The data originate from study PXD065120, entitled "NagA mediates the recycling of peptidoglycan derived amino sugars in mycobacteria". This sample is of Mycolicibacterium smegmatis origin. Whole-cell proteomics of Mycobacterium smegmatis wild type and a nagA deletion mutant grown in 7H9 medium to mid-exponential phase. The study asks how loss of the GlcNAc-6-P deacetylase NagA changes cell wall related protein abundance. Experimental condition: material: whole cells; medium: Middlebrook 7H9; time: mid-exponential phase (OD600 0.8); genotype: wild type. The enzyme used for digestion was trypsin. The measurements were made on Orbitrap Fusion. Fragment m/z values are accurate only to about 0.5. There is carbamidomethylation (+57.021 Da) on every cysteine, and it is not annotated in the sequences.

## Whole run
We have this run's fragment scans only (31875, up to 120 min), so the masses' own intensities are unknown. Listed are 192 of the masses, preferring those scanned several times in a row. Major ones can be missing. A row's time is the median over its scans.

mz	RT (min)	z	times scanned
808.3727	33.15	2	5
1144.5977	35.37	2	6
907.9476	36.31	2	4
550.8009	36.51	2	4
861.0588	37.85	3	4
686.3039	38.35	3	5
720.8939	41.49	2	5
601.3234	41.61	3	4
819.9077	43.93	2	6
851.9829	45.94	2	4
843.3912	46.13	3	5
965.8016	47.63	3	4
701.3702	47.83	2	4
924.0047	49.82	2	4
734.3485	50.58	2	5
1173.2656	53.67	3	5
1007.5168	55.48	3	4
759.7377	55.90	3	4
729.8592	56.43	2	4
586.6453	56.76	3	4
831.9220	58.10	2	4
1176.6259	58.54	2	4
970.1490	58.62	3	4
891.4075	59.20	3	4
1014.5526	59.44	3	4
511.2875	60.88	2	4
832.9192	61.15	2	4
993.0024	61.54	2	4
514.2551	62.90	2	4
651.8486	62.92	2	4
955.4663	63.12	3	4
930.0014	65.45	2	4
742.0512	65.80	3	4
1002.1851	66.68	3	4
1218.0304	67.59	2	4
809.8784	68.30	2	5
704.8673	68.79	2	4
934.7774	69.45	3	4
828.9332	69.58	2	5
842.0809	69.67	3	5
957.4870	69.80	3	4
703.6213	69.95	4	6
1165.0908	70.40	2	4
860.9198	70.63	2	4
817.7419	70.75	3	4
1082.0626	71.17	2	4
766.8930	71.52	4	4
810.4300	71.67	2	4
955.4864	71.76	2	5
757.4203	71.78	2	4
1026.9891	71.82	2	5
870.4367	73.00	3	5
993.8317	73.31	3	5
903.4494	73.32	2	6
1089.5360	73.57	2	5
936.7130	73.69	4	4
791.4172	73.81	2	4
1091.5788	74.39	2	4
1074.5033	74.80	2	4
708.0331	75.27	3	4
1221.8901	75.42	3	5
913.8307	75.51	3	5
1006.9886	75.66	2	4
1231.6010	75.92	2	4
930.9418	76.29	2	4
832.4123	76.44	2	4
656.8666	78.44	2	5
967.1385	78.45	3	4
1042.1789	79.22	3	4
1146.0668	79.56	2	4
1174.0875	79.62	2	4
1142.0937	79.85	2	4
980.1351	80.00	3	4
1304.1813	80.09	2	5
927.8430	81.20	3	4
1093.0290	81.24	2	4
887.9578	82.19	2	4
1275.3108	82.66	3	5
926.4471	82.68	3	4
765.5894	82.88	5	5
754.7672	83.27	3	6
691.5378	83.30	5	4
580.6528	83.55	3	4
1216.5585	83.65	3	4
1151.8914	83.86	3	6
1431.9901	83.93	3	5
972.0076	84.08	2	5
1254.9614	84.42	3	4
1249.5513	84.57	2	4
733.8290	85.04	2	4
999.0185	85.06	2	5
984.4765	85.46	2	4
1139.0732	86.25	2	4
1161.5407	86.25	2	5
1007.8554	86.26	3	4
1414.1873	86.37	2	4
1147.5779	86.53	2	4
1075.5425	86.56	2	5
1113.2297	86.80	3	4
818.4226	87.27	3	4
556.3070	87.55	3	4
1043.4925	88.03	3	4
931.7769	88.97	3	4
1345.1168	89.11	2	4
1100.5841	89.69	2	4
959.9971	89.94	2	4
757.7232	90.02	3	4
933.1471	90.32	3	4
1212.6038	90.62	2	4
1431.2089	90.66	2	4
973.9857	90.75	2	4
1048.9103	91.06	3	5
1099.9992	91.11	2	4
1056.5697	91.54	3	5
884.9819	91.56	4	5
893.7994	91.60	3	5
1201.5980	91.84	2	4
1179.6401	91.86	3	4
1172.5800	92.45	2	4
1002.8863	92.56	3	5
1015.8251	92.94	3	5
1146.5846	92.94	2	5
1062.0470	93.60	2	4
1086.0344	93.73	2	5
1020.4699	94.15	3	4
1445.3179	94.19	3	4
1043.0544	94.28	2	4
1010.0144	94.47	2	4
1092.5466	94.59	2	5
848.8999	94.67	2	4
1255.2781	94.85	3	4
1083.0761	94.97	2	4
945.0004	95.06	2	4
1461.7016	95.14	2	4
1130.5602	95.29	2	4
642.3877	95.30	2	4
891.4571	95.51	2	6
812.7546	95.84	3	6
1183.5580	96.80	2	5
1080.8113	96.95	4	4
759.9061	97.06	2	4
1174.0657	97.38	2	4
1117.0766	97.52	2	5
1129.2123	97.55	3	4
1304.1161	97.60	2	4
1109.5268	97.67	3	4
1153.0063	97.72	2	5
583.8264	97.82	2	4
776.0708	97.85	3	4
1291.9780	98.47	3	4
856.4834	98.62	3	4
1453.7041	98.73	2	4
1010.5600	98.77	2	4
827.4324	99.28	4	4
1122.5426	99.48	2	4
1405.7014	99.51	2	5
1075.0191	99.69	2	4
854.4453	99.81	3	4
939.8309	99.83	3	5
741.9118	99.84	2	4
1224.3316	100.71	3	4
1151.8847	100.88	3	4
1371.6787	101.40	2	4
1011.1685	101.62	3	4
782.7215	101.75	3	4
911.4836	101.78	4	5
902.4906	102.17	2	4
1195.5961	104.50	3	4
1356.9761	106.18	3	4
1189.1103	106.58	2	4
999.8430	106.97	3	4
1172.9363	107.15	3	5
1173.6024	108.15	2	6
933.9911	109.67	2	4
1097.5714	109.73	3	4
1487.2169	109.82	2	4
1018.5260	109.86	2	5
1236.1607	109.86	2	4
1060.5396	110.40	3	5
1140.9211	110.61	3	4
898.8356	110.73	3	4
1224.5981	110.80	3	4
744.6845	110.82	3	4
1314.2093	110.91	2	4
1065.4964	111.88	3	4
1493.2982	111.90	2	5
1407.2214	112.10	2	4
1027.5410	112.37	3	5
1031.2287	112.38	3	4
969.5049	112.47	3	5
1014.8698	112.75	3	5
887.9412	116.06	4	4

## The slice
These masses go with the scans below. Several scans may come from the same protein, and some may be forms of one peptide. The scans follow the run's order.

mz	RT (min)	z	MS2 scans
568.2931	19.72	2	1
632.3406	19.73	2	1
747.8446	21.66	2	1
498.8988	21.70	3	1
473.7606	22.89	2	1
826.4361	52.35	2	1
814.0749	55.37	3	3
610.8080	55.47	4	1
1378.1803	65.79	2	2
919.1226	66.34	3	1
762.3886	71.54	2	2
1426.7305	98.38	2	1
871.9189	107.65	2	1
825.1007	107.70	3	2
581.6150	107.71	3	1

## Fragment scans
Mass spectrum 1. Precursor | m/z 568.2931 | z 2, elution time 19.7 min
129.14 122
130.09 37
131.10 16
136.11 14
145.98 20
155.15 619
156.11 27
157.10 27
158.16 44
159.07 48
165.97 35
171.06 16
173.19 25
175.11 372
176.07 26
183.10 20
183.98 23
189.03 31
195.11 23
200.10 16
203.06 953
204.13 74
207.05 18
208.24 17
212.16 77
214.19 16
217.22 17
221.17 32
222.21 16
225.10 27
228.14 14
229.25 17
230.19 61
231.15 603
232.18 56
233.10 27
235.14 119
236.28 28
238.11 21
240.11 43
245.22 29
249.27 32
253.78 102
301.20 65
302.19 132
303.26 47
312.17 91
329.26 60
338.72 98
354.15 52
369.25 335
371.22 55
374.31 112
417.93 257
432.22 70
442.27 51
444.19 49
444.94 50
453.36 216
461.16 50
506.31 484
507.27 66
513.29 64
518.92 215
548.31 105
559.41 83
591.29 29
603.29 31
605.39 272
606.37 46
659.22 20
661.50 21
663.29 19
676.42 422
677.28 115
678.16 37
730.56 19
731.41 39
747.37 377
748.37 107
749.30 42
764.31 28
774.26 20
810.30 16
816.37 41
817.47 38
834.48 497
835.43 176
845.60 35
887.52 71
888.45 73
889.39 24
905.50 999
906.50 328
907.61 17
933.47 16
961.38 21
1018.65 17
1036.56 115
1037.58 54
ID: VMASAAVHGHR
ID confidence: 0.99
Could also be: -
Source protein: Betaine-aldehyde dehydrogenase (MSMEI_1625, I7FYK1)
Peak labels: {"175.11": "y(1)", "312.17": "y(2)", "369.25": "y(3)", "506.31": "y(4)", "605.39": "y(5)", "676.42": "y(6)", "338.72": "y(6)^2", "747.37": "y(7)", "374.31": "y(7)^2", "834.48": "y(8)", "417.93": "y(8)^2", "905.50": "y(9)", "453.36": "y(9)^2", "1036.56": "y(10)", "518.92": "y(10)^2", "231.15": "b(2)", "302.19": "b(3)", "158.16": "y(1)-17", "816.37": "y(8)-18", "887.52": "y(9)-18", "888.45": "y(9)-17", "371.22": "b(4)-18", "442.27": "b(5)-18", "513.29": "b(6)-18", "203.06": "a(2)", "432.22": "a(5)", "559.41": "p-18^2", "507.27": "y(4)+i", "606.37": "y(5)+i", "677.28": "y(6)+i", "748.37": "y(7)+i", "835.43": "y(8)+i", "889.39": "y(9)-17+i", "906.50": "y(9)+i", "1037.58": "y(10)+i"}

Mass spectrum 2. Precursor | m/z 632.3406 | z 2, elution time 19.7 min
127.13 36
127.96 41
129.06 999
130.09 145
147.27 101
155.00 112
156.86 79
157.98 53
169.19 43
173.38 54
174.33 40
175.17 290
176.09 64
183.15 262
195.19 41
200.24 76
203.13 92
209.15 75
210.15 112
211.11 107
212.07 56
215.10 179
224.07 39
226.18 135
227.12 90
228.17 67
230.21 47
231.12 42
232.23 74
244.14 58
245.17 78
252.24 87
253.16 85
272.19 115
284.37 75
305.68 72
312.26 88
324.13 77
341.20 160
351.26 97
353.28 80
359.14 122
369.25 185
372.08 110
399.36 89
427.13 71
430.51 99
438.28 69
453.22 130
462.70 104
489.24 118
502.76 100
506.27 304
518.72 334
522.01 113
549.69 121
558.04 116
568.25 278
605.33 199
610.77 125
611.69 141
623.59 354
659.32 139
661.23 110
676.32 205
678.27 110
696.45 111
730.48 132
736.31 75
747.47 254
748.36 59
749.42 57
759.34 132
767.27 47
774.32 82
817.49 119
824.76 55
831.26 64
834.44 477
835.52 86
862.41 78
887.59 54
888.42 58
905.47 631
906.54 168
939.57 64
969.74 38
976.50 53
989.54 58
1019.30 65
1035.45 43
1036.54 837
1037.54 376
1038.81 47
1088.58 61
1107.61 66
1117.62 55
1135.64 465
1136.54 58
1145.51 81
Compared with scan 1, the neutral mass is about 128.10 Da heavier. Recurring here: scan 1's y(5), y(6), y(7), y(8), y(9), y(9)^2, y(10) and y(10)^2. Shifted by that mass: that scan's b(2) to 359.14 (b(3) here).
ID: KVMASAAVHGHR
ID confidence: 0.99
Could also be: -
Source protein: Betaine-aldehyde dehydrogenase (MSMEI_1625, I7FYK1)
Peak labels: {"175.17": "y(1)", "312.26": "y(2)", "369.25": "y(3)", "506.27": "y(4)", "605.33": "y(5)", "676.32": "y(6)", "747.47": "y(7)", "834.44": "y(8)", "905.47": "y(9)", "453.22": "y(9)^2", "1036.54": "y(10)", "518.72": "y(10)^2", "1135.64": "y(11)", "228.17": "b(2)", "359.14": "b(3)", "659.32": "b(7)", "351.26": "y(3)-18", "888.42": "y(9)-17", "1117.62": "y(11)-18", "210.15": "b(2)-18", "341.20": "b(3)-18", "200.24": "a(2)", "489.24": "y(4)-17 or a(5)", "730.48": "a(8) or y(7)-17", "623.59": "p-18^2", "748.36": "y(7)+i", "835.52": "y(8)+i", "906.54": "y(9)+i", "1037.54": "y(10)+i", "1136.54": "y(11)+i"}

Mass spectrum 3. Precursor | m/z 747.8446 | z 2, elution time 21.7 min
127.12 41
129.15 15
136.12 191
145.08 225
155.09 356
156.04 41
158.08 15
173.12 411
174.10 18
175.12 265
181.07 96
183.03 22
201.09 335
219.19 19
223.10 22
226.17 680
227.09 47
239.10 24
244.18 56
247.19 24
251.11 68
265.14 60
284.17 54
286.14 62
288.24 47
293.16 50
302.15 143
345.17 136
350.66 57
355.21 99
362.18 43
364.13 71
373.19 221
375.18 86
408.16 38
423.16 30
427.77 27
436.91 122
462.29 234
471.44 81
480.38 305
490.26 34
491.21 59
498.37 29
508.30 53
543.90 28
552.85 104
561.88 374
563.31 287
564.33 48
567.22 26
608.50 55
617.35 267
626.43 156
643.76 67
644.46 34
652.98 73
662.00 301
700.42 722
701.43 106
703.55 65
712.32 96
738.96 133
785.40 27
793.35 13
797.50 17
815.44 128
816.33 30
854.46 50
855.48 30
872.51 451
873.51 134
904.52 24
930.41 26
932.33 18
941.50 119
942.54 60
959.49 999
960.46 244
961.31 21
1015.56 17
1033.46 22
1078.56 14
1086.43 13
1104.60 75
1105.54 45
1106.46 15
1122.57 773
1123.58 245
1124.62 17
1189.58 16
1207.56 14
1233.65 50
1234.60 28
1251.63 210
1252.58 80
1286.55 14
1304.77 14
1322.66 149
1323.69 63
ID: ATAEYSGDHTSSIR
ID confidence: 0.99
Could also be: -
Source protein: Betaine-aldehyde dehydrogenase (MSMEI_1625, I7FYK1)
Peak labels: {"175.12": "y(1)", "288.24": "y(2)", "375.18": "y(3)", "462.29": "y(4)", "563.31": "y(5)", "700.42": "y(6)", "815.44": "y(7)", "872.51": "y(8)", "436.91": "y(8)^2", "959.49": "y(9)", "480.38": "y(9)^2", "1122.57": "y(10)", "561.88": "y(10)^2", "1251.63": "y(11)", "626.43": "y(11)^2", "1322.66": "y(12)", "662.00": "y(12)^2", "712.32": "y(13)^2", "173.12": "b(2)", "244.18": "b(3)", "373.19": "b(4)", "1033.46": "b(10)", "1207.56": "b(12)", "854.46": "y(8)-18", "941.50": "y(9)-18", "471.44": "y(9)-18^2", "1104.60": "y(10)-18", "552.85": "y(10)-18^2", "1233.65": "y(11)-18", "617.35": "y(11)-18^2", "155.09": "b(2)-18", "226.17": "b(3)-18", "355.21": "b(4)-18", "145.08": "a(2)", "345.17": "a(4)", "508.30": "a(5)", "738.96": "p-18^2", "136.12": "Imm-Y", "564.33": "y(5)+i", "701.43": "y(6)+i", "816.33": "y(7)+i", "873.51": "y(8)+i", "960.46": "y(9)+i", "1123.58": "y(10)+i", "1252.58": "y(11)+i", "1323.69": "y(12)+i"}

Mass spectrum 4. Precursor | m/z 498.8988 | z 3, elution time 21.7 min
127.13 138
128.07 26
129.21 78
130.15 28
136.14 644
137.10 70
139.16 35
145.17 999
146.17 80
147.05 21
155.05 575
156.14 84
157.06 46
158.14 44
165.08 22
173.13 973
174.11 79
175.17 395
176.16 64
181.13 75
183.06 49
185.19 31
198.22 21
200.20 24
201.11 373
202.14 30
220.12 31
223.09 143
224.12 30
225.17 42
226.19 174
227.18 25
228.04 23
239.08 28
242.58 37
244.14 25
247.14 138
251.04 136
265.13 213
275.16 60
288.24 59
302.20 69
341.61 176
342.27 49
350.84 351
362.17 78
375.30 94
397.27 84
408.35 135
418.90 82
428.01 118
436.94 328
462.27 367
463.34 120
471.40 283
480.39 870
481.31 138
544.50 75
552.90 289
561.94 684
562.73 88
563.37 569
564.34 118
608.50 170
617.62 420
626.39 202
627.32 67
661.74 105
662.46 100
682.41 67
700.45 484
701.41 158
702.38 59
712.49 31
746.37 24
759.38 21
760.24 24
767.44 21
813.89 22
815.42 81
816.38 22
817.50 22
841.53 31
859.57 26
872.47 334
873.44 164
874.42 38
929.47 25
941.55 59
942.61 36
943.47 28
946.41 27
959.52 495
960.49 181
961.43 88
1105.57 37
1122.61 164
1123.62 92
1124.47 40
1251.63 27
The same neutral mass as scan 3, in a different charge state and at about the same time. Shared peaks include that scan's y(9), y(9)^2, y(10), y(10)^2, y(11), y(11)^2, y(12)^2 and y(13)^2.
ID: ATAEYSGDHTSSIR
ID confidence: 0.99
Could also be: -
Source protein: Betaine-aldehyde dehydrogenase (MSMEI_1625, I7FYK1)
Peak labels: {"175.17": "y(1)", "288.24": "y(2)", "375.30": "y(3)", "462.27": "y(4)", "563.37": "y(5)", "700.45": "y(6)", "350.84": "y(6)^2", "815.42": "y(7)", "408.35": "y(7)^2", "872.47": "y(8)", "436.94": "y(8)^2", "959.52": "y(9)", "480.39": "y(9)^2", "1122.61": "y(10)", "561.94": "y(10)^2", "1251.63": "y(11)", "626.39": "y(11)^2", "661.74": "y(12)^2", "712.49": "y(13)^2", "173.13": "b(2)", "244.14": "b(3)", "682.41": "y(6)-18", "471.40": "y(9)-18^2", "1105.57": "y(10)-17", "552.90": "y(10)-18^2", "226.19": "b(3)-18", "145.17": "a(2)", "136.14": "Imm-Y", "463.34": "y(4)+i", "564.34": "y(5)+i", "701.41": "y(6)+i", "816.38": "y(7)+i", "873.44": "y(8)+i", "960.49": "y(9)+i", "1123.62": "y(10)+i"}

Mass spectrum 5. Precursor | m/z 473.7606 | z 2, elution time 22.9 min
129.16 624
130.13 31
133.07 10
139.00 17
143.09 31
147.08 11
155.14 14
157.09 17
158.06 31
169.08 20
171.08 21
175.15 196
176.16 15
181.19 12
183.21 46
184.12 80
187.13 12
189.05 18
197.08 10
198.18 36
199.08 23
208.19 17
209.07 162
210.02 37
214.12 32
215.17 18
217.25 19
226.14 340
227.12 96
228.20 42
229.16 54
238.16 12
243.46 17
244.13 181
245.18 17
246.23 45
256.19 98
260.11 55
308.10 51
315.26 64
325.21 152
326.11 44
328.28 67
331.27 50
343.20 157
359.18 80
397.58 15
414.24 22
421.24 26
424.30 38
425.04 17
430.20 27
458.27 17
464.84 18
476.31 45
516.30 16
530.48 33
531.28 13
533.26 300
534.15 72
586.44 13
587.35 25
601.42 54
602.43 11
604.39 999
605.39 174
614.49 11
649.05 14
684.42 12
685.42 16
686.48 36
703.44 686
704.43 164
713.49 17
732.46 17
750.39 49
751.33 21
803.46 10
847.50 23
ID: DKVAGMVAR
ID confidence: 0.99
Could also be: -
Source protein: Betaine-aldehyde dehydrogenase (MSMEI_1625, I7FYK1)
Peak labels: {"175.15": "y(1)", "246.23": "y(2)", "476.31": "y(4)", "533.26": "y(5)", "604.39": "y(6)", "703.44": "y(7)", "244.13": "b(2)", "343.20": "b(3)", "414.24": "b(4)", "158.06": "y(1)-17", "229.16": "y(2)-17", "328.28": "y(3)-17", "587.35": "y(6)-17", "226.14": "b(2)-18", "325.21": "b(3)-18", "315.26": "a(3)", "534.15": "y(5)+i", "605.39": "y(6)+i", "704.43": "y(7)+i"}

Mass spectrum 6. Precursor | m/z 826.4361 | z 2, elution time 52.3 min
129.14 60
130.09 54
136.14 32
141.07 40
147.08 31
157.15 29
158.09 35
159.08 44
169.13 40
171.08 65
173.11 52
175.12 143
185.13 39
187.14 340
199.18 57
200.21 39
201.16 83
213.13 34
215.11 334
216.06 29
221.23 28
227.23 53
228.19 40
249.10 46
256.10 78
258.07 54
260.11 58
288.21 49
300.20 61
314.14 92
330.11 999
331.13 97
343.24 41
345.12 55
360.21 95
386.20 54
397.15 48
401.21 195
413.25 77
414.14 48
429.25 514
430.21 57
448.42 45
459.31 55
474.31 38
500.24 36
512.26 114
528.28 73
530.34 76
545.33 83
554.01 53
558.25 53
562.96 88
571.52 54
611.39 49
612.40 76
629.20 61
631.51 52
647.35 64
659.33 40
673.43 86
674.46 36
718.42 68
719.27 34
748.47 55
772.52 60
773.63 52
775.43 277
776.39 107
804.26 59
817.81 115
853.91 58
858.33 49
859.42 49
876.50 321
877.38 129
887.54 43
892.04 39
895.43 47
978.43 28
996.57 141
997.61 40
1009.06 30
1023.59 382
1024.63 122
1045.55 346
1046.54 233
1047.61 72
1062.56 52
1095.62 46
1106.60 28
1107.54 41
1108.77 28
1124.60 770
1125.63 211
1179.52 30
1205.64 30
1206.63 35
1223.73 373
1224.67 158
ID: DVDVVTFTGSTAVGRK
ID confidence: 0.99
Could also be: -
Source protein: Betaine-aldehyde dehydrogenase (MSMEI_1625, I7FYK1)
Peak labels: {"147.08": "y(1)", "360.21": "y(3)", "459.31": "y(4)", "530.34": "y(5)", "631.51": "y(6)", "718.42": "y(7)", "775.43": "y(8)", "876.50": "y(9)", "1023.59": "y(10)", "1124.60": "y(11)", "562.96": "y(11)^2", "1223.73": "y(12)", "215.11": "b(2)", "330.11": "b(3)", "429.25": "b(4)", "528.28": "b(5)", "776.39": "b(7)", "129.14": "y(1)-18", "343.24": "y(3)-17", "1106.60": "y(11)-18", "1107.54": "y(11)-17", "1205.64": "y(12)-18", "1206.63": "y(12)-17", "611.39": "b(6)-18", "187.14": "a(2)", "401.21": "a(4)", "500.24": "a(5)", "748.47": "a(7)", "512.26": "y(10)^2 or y(5)-18", "430.21": "b(4)+i", "719.27": "y(7)+i", "1024.63": "y(10)+i", "1125.63": "y(11)+i", "1224.67": "y(12)+i"}

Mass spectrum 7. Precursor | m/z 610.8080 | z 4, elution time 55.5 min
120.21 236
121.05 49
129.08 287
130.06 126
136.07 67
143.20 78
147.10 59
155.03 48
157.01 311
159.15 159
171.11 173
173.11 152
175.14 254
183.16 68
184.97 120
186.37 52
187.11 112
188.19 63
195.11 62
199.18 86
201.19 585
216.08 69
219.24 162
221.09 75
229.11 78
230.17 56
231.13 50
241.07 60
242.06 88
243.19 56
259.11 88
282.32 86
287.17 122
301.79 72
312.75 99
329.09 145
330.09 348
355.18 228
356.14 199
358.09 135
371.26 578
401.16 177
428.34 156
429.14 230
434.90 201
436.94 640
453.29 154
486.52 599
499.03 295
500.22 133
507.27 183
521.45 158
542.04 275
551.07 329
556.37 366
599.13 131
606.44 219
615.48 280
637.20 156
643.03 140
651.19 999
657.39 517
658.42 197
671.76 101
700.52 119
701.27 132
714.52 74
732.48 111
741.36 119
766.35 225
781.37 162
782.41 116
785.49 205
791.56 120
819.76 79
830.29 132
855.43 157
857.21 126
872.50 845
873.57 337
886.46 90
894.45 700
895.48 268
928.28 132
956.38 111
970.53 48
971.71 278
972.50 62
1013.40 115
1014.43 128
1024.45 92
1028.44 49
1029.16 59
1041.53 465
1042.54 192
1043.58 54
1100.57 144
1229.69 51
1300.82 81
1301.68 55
ID: LADEHAEQFVAEEVSQTGKPVR
ID confidence: 0.99
Could also be: -
Source protein: Betaine-aldehyde dehydrogenase (MSMEI_1625, I7FYK1)
Peak labels: {"175.14": "y(1)", "371.26": "y(3)", "186.37": "y(3)^2", "556.37": "y(5)", "657.39": "y(6)", "785.49": "y(7)", "872.50": "y(8)", "436.94": "y(8)^2", "486.52": "y(9)^2", "1100.57": "y(10)", "551.07": "y(10)^2", "1229.69": "y(11)", "615.48": "y(11)^2", "1300.82": "y(12)", "651.19": "y(12)^2", "700.52": "y(13)^2", "714.52": "y(19)^3", "429.14": "b(4)", "637.20": "b(6)", "766.35": "b(7)", "894.45": "b(8)", "1041.53": "b(9)", "521.45": "b(9)^2", "1024.45": "b(9)-17", "157.01": "a(2) or y(1)-18", "971.71": "b(18)^2 or y(9)", "120.21": "Imm-F", "658.42": "y(6)+i", "873.57": "y(8)+i", "895.48": "b(8)+i", "1042.54": "b(9)+i", "1301.68": "y(12)+i"}

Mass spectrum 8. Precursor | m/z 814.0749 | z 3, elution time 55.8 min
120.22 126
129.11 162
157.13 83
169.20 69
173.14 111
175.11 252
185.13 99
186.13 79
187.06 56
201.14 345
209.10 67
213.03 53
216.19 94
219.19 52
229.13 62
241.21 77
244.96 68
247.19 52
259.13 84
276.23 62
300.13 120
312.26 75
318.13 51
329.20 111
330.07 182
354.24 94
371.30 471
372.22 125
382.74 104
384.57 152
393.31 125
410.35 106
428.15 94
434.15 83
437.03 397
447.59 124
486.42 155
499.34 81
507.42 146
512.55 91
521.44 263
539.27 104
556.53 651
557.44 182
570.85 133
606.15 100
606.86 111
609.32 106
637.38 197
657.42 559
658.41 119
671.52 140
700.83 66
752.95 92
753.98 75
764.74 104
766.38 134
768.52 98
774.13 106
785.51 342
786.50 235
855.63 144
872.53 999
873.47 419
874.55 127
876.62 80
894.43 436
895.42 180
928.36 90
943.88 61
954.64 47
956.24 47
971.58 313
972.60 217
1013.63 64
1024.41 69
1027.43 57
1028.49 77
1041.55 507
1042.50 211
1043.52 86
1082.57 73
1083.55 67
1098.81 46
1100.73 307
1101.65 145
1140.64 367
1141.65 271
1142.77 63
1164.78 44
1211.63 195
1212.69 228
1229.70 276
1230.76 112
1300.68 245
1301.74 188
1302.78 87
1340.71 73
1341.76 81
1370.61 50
Same neutral mass as scan 7, at another charge and at about the same time. Recurring here: that scan's y(6), y(7), y(8), y(8)^2, y(9)^2, y(10), y(11) and y(12).
ID: LADEHAEQFVAEEVSQTGKPVR
ID confidence: 0.99
Could also be: -
Source protein: Betaine-aldehyde dehydrogenase (MSMEI_1625, I7FYK1)
Peak labels: {"175.11": "y(1)", "371.30": "y(3)", "499.34": "y(4)", "556.53": "y(5)", "657.42": "y(6)", "785.51": "y(7)", "393.31": "y(7)^2", "872.53": "y(8)", "437.03": "y(8)^2", "971.58": "y(9)", "486.42": "y(9)^2", "1100.73": "y(10)", "1229.70": "y(11)", "1300.68": "y(12)", "774.13": "y(14)^2", "752.95": "y(20)^3", "185.13": "b(2)", "300.13": "b(3)", "637.38": "b(6)", "766.38": "b(7)", "894.43": "b(8)", "1041.55": "b(9)", "521.44": "b(9)^2", "1140.64": "b(10)", "570.85": "b(10)^2", "1211.63": "b(11)", "1340.71": "b(12)", "354.24": "y(3)-17", "768.52": "y(7)-17", "954.64": "y(9)-17", "1082.57": "y(10)-18", "1212.69": "y(11)-17", "1024.41": "b(9)-17", "609.32": "a(6)", "157.13": "y(1)-18 or a(2)", "120.22": "Imm-F", "372.22": "y(3)+i", "557.44": "y(5)+i", "658.41": "y(6)+i", "873.47": "y(8)+i", "895.42": "b(8)+i", "972.60": "y(9)+i", "1042.50": "b(9)+i", "1101.65": "y(10)+i", "1141.65": "b(10)+i", "1230.76": "y(11)+i", "1301.74": "y(12)+i"}

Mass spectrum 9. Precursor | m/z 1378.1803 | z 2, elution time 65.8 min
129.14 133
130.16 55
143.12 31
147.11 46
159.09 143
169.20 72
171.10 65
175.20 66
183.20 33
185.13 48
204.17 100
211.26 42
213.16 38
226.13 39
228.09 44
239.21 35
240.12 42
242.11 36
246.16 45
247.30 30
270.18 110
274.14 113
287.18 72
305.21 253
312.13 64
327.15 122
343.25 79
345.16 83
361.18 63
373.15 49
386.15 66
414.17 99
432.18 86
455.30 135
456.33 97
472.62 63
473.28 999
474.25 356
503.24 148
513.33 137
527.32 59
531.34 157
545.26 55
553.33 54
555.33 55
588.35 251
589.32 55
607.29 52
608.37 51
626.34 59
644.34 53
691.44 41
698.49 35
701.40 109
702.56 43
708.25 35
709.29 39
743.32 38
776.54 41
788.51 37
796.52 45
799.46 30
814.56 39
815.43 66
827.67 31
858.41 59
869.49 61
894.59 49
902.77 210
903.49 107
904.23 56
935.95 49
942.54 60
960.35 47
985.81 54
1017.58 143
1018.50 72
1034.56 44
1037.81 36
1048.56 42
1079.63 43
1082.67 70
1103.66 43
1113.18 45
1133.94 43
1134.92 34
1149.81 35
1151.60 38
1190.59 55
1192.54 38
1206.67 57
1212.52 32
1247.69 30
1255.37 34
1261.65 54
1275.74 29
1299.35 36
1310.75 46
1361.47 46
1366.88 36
ID: VASSWINGASVETSGETHQIIDPATGK
ID confidence: 0.99
Could also be: -
Source protein: Betaine-aldehyde dehydrogenase (MSMEI_1625, I7FYK1)
Peak labels: {"147.11": "y(1)", "204.17": "y(2)", "305.21": "y(3)", "473.28": "y(5)", "588.35": "y(6)", "701.40": "y(7)", "814.56": "y(8)", "942.54": "y(9)", "1079.63": "y(10)", "171.10": "b(2)", "345.16": "b(4)", "531.34": "b(5)", "644.34": "b(6)", "815.43": "b(8)", "129.14": "y(1)-18", "287.18": "y(3)-18", "455.30": "y(5)-18", "796.52": "y(8)-18", "240.12": "b(3)-18", "327.15": "b(4)-18", "513.33": "b(5)-18", "626.34": "b(6)-18", "869.49": "b(9)-17", "143.12": "a(2)", "503.24": "a(5)", "858.41": "a(9)", "159.09": "Imm-W", "474.25": "y(5)+i", "589.32": "y(6)+i", "702.56": "y(7)+i"}

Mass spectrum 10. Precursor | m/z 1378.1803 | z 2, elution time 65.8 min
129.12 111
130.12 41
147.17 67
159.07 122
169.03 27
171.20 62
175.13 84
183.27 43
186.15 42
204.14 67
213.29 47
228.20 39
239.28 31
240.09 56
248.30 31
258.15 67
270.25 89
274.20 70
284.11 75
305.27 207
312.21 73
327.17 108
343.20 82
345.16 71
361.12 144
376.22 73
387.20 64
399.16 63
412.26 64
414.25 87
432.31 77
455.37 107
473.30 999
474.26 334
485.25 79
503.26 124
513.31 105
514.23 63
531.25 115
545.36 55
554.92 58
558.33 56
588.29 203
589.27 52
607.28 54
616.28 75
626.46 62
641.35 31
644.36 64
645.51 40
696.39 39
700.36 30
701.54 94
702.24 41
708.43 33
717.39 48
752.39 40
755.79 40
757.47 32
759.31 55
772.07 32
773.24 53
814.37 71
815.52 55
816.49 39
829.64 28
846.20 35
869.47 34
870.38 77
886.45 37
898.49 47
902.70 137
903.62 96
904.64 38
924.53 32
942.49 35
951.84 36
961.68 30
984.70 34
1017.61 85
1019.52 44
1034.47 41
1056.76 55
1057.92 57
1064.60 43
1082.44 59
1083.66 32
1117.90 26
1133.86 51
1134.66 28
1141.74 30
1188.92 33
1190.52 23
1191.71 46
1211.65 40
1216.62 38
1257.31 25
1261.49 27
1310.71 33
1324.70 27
Same precursor as scan 9 and at about the same time. The peaks in common include that scan's b(6), y(1), y(2), y(3), y(5), y(6), y(7) and y(9).
ID: VASSWINGASVETSGETHQIIDPATGK
ID confidence: 0.99
Could also be: -
Source protein: Betaine-aldehyde dehydrogenase (MSMEI_1625, I7FYK1)
Peak labels: {"147.17": "y(1)", "204.14": "y(2)", "305.27": "y(3)", "376.22": "y(4)", "473.30": "y(5)", "588.29": "y(6)", "701.54": "y(7)", "942.49": "y(9)", "171.20": "b(2)", "258.15": "b(3)", "345.16": "b(4)", "531.25": "b(5)", "644.36": "b(6)", "886.45": "b(9)", "129.12": "y(1)-18", "186.15": "y(2)-18", "455.37": "y(5)-18", "924.53": "y(9)-18", "240.09": "b(3)-18", "327.17": "b(4)-18", "513.31": "b(5)-18", "869.47": "b(9)-17", "503.26": "a(5)", "616.28": "a(6)", "159.07": "Imm-W", "474.26": "y(5)+i", "589.27": "y(6)+i"}

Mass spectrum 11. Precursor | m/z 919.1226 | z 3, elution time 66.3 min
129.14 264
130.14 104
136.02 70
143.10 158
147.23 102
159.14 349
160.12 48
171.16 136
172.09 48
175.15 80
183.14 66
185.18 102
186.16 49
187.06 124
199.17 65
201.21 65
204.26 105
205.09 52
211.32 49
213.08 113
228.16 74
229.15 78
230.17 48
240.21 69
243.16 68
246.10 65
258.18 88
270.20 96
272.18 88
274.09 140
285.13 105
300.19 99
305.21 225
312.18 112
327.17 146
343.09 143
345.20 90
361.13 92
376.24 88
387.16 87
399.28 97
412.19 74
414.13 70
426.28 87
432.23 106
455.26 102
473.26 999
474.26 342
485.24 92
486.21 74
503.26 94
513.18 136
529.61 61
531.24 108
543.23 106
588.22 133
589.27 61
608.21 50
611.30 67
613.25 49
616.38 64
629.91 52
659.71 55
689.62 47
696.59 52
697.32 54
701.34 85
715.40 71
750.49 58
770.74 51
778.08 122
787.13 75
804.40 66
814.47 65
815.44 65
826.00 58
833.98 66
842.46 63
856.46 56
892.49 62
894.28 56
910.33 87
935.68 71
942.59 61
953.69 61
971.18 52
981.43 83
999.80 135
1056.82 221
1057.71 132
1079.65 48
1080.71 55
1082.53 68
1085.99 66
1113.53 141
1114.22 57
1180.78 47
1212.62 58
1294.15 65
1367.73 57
Same neutral mass as scan 9, in a different charge state. The peaks in common include scan 9's y(2), y(3), y(5), y(6), y(7), y(8), y(9) and y(10).
ID: VASSWINGASVETSGETHQIIDPATGK
ID confidence: 0.99
Could also be: -
Source protein: Betaine-aldehyde dehydrogenase (MSMEI_1625, I7FYK1)
Peak labels: {"147.23": "y(1)", "204.26": "y(2)", "305.21": "y(3)", "376.24": "y(4)", "473.26": "y(5)", "588.22": "y(6)", "701.34": "y(7)", "814.47": "y(8)", "942.59": "y(9)", "1079.65": "y(10)", "1180.78": "y(11)", "778.08": "y(15)^2", "842.46": "y(16)^2", "935.68": "y(18)^2", "971.18": "y(19)^2", "999.80": "y(20)^2", "1056.82": "y(21)^2", "1113.53": "y(22)^2", "171.16": "b(2)", "258.18": "b(3)", "345.20": "b(4)", "531.24": "b(5)", "815.44": "b(8)", "129.14": "y(1)-18", "187.06": "y(2)-17", "455.26": "y(5)-18", "240.21": "b(3)-18", "327.17": "b(4)-18", "143.10": "a(2)", "503.26": "a(5)", "616.38": "a(6)", "513.18": "b(5)-18 or y(15)-18^3", "159.14": "Imm-W", "474.26": "y(5)+i", "589.27": "y(6)+i"}

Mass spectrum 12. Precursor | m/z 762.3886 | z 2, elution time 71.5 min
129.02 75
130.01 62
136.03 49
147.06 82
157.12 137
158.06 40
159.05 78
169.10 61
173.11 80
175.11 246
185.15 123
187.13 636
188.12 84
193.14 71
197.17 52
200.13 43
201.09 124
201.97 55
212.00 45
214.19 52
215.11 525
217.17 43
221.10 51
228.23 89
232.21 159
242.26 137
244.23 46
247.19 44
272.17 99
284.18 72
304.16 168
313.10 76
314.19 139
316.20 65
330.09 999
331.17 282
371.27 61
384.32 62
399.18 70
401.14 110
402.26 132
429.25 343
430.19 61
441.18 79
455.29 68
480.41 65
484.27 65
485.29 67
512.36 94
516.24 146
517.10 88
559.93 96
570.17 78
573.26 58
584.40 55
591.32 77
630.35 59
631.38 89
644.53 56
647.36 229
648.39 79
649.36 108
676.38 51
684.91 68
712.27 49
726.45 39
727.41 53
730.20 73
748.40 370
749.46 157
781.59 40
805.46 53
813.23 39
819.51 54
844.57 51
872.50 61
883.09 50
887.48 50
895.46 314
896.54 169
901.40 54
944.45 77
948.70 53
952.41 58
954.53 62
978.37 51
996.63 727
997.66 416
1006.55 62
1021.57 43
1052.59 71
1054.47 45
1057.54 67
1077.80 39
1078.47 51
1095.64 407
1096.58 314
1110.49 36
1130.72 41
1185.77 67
Compared with scan 6, the neutral mass is about 128.10 Da lighter. Recurring here: scan 6's b(2), b(3) and b(4). Moved by the same mass: that scan's y(3) to 232.21 (y(2) here), y(4) to 331.17 (y(3) here), y(5) to 402.26 (y(4) here), y(8) to 647.36 (y(7) here), y(9) to 748.40 (y(8) here).
ID: DVDVVTFTGSTAVGR
ID confidence: 0.99
Could also be: -
Source protein: Betaine-aldehyde dehydrogenase (MSMEI_1625, I7FYK1)
Peak labels: {"175.11": "y(1)", "232.21": "y(2)", "331.17": "y(3)", "402.26": "y(4)", "647.36": "y(7)", "748.40": "y(8)", "895.46": "y(9)", "996.63": "y(10)", "1095.64": "y(11)", "215.11": "b(2)", "330.09": "b(3)", "429.25": "b(4)", "1021.57": "b(10)", "157.12": "y(1)-18", "214.19": "y(2)-18", "314.19": "y(3)-17", "384.32": "y(4)-18", "485.29": "y(5)-18", "573.26": "y(6)-17", "630.35": "y(7)-17", "197.17": "b(2)-18", "187.13": "a(2)", "401.14": "a(4)", "430.19": "b(4)+i", "648.39": "y(7)+i", "749.46": "y(8)+i", "896.54": "y(9)+i", "997.66": "y(10)+i", "1096.58": "y(11)+i"}

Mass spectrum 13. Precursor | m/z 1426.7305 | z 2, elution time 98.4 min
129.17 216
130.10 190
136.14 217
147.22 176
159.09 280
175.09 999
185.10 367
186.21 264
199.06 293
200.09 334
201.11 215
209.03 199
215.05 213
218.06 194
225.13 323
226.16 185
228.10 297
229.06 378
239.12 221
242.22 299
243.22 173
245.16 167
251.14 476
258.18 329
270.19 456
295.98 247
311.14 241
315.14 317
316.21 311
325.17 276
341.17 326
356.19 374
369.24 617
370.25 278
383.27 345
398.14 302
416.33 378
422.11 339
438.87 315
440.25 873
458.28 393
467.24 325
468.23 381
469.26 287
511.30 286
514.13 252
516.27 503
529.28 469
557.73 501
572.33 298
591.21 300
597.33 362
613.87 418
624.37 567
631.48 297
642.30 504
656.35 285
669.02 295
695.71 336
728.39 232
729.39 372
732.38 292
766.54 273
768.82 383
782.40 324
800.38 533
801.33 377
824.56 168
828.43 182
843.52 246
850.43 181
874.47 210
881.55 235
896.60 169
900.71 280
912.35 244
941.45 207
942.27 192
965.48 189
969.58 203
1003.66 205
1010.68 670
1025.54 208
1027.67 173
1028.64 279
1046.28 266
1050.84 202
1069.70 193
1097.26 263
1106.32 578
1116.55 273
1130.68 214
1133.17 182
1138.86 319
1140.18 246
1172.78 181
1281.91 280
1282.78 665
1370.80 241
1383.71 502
ID: LASEAGLPDGVFNVVTGSGAEVGTALAGHR
ID confidence: 0.90
Could also be: -
Source protein: Betaine-aldehyde dehydrogenase (MSMEI_1625, I7FYK1)
Peak labels: {"175.09": "y(1)", "369.24": "y(3)", "440.25": "y(4)", "624.37": "y(6)", "782.40": "y(8)", "881.55": "y(9)", "1282.78": "y(14)", "1383.71": "y(15)", "1106.32": "y(23)^2", "185.10": "b(2)", "529.28": "b(6)", "642.30": "b(7)", "1370.80": "b(14)", "383.27": "b(4)-18", "511.30": "b(6)-18", "1010.68": "y(10) or b(11)"}

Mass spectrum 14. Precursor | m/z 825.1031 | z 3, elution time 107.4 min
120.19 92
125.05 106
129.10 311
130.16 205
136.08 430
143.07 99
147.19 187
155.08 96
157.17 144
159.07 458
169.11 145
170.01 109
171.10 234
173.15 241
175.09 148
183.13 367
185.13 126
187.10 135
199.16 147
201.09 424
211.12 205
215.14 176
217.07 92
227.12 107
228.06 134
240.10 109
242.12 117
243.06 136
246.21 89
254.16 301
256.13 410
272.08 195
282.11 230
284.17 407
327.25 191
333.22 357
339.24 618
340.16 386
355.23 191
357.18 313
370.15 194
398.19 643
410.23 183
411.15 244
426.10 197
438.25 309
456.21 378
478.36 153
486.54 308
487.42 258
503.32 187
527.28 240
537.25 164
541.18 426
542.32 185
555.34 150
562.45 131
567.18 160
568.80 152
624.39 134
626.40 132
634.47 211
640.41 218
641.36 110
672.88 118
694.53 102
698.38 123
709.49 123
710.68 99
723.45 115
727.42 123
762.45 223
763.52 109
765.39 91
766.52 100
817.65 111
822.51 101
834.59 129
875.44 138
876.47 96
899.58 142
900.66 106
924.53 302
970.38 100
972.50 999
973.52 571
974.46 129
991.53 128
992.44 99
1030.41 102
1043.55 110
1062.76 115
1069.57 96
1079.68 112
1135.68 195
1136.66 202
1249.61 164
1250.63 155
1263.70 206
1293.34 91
ID: EAVGVVATITPWNYPLQMAVWK
ID confidence: 0.99
Could also be: -
Source protein: Betaine-aldehyde dehydrogenase (MSMEI_1625, I7FYK1)
Peak labels: {"147.19": "y(1)", "333.22": "y(2)", "503.32": "y(4)", "634.47": "y(5)", "762.45": "y(6)", "875.44": "y(7)", "972.50": "y(8)", "1135.68": "y(9)", "1249.61": "y(10)", "817.65": "y(13)^2", "924.53": "y(15)^2", "201.09": "b(2)", "357.18": "b(4)", "456.21": "b(5)", "555.34": "b(6)", "626.40": "b(7)", "727.42": "b(8)", "129.10": "y(1)-18", "183.13": "b(2)-18", "282.11": "b(3)-18", "822.51": "b(9)-18", "173.15": "a(2)", "527.28": "a(6)", "438.25": "b(5)-18 or y(7)^2", "136.08": "Imm-Y", "159.07": "Imm-W", "763.52": "y(6)+i", "876.47": "y(7)+i", "973.52": "y(8)+i", "1250.63": "y(10)+i"}

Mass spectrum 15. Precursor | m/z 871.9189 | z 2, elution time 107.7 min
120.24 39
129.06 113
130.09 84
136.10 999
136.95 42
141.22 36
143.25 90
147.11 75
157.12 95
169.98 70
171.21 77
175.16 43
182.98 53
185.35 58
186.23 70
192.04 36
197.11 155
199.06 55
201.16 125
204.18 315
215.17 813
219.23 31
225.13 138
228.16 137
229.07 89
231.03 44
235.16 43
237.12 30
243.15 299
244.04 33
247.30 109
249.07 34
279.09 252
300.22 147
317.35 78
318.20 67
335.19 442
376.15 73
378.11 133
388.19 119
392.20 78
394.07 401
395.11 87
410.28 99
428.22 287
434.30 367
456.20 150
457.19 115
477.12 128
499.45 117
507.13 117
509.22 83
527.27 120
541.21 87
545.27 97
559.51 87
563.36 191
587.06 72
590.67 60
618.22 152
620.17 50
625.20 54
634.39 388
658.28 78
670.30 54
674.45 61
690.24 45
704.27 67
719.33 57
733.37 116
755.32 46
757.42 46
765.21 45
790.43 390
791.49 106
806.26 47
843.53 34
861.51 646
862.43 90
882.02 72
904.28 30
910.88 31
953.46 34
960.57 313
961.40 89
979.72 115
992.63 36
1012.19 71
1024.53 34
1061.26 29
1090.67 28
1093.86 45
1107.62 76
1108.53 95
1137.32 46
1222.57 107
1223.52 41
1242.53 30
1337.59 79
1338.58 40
ID: ELYDDFVAGVAEVMGK
ID confidence: 0.99
Could also be: -
Source protein: Betaine-aldehyde dehydrogenase (MSMEI_1625, I7FYK1)
Peak labels: {"147.11": "y(1)", "204.18": "y(2)", "335.19": "y(3)", "434.30": "y(4)", "563.36": "y(5)", "634.39": "y(6)", "733.37": "y(7)", "790.43": "y(8)", "861.51": "y(9)", "960.57": "y(10)", "1107.62": "y(11)", "1222.57": "y(12)", "1337.59": "y(13)", "243.15": "b(2)", "953.46": "b(8)", "129.06": "y(1)-18", "186.23": "y(2)-18", "843.53": "y(9)-18", "1090.67": "y(11)-17", "225.13": "b(2)-18", "388.19": "b(3)-18", "618.22": "b(5)-18", "215.17": "a(2)", "378.11": "a(3)", "755.32": "a(6)", "545.27": "y(5)-18 or y(11)-18^2", "120.24": "Imm-F", "136.10": "Imm-Y", "791.49": "y(8)+i", "862.43": "y(9)+i", "961.40": "y(10)+i", "1223.52": "y(12)+i", "1338.58": "y(13)+i"}

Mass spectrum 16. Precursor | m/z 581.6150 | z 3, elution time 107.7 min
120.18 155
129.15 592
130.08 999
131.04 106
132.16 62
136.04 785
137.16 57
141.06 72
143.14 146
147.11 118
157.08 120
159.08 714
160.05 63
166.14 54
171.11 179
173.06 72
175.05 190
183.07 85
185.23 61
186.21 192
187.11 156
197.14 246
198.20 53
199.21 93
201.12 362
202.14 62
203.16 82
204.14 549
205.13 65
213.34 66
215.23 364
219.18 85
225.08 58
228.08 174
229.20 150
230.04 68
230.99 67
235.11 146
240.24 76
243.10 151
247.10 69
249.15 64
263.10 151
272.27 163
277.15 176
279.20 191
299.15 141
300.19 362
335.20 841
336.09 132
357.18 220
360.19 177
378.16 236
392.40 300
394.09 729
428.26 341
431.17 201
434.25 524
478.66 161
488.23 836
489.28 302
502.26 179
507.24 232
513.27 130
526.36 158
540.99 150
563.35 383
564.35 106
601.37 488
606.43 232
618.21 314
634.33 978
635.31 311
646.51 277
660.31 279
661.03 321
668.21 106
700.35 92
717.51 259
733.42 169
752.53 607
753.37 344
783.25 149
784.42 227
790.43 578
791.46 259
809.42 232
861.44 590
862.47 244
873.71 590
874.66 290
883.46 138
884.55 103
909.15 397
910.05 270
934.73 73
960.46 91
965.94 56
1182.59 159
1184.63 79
Same neutral mass as scan 15, at another charge and at about the same time. Shared peaks include scan 15's y(3), y(4), y(5), y(6), y(7), y(8), y(9) and y(10).
ID: ELYDDFVAGVAEVMGK
ID confidence: 0.99
Could also be: -
Source protein: Betaine-aldehyde dehydrogenase (MSMEI_1625, I7FYK1)
Peak labels: {"147.11": "y(1)", "204.14": "y(2)", "335.20": "y(3)", "434.25": "y(4)", "563.35": "y(5)", "634.33": "y(6)", "733.42": "y(7)", "790.43": "y(8)", "861.44": "y(9)", "431.17": "y(9)^2", "960.46": "y(10)", "243.10": "b(2)", "783.25": "b(6)", "129.15": "y(1)-18", "225.08": "b(2)-18", "618.21": "b(5)-18", "646.51": "b(12)-18^2", "215.23": "a(2)", "378.16": "a(3)", "120.18": "Imm-F", "136.04": "Imm-Y", "564.35": "y(5)+i", "635.31": "y(6)+i", "791.46": "y(8)+i", "862.47": "y(9)+i"}

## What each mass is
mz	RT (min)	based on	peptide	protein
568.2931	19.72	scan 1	VMASAAVHGHR	Betaine-aldehyde dehydrogenase (I7FYK1)
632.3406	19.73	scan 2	KVMASAAVHGHR	Betaine-aldehyde dehydrogenase (I7FYK1)
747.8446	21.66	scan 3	ATAEYSGDHTSSIR	Betaine-aldehyde dehydrogenase (I7FYK1)
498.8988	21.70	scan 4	ATAEYSGDHTSSIR	Betaine-aldehyde dehydrogenase (I7FYK1)
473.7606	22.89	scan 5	DKVAGMVAR	Betaine-aldehyde dehydrogenase (I7FYK1)
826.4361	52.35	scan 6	DVDVVTFTGSTAVGRK	Betaine-aldehyde dehydrogenase (I7FYK1)
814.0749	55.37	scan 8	LADEHAEQFVAEEVSQTGKPVR	Betaine-aldehyde dehydrogenase (I7FYK1)
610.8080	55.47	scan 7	LADEHAEQFVAEEVSQTGKPVR	Betaine-aldehyde dehydrogenase (I7FYK1)
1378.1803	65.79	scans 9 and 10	VASSWINGASVETSGETHQIIDPATGK	Betaine-aldehyde dehydrogenase (I7FYK1)
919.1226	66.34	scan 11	VASSWINGASVETSGETHQIIDPATGK	Betaine-aldehyde dehydrogenase (I7FYK1)
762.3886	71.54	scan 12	DVDVVTFTGSTAVGR	Betaine-aldehyde dehydrogenase (I7FYK1)
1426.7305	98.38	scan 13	LASEAGLPDGVFNVVTGSGAEVGTALAGHR	Betaine-aldehyde dehydrogenase (I7FYK1)
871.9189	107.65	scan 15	ELYDDFVAGVAEVMGK	Betaine-aldehyde dehydrogenase (I7FYK1)
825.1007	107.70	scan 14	EAVGVVATITPWNYPLQMAVWK	Betaine-aldehyde dehydrogenase (I7FYK1)
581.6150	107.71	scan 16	ELYDDFVAGVAEVMGK	Betaine-aldehyde dehydrogenase (I7FYK1)

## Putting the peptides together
- Scans 1, 2, 3, 4, 5, 6, 7, 8, 9, 10, 11, 12, 13, 14, 15 and 16: 11 peptides of Betaine-aldehyde dehydrogenase (MSMEI_1625, I7FYK1). These scans cover residues 7-33, 78-99, 127-140, 142-163, 192-248, 297-312 and 335-343 of its 495 residues.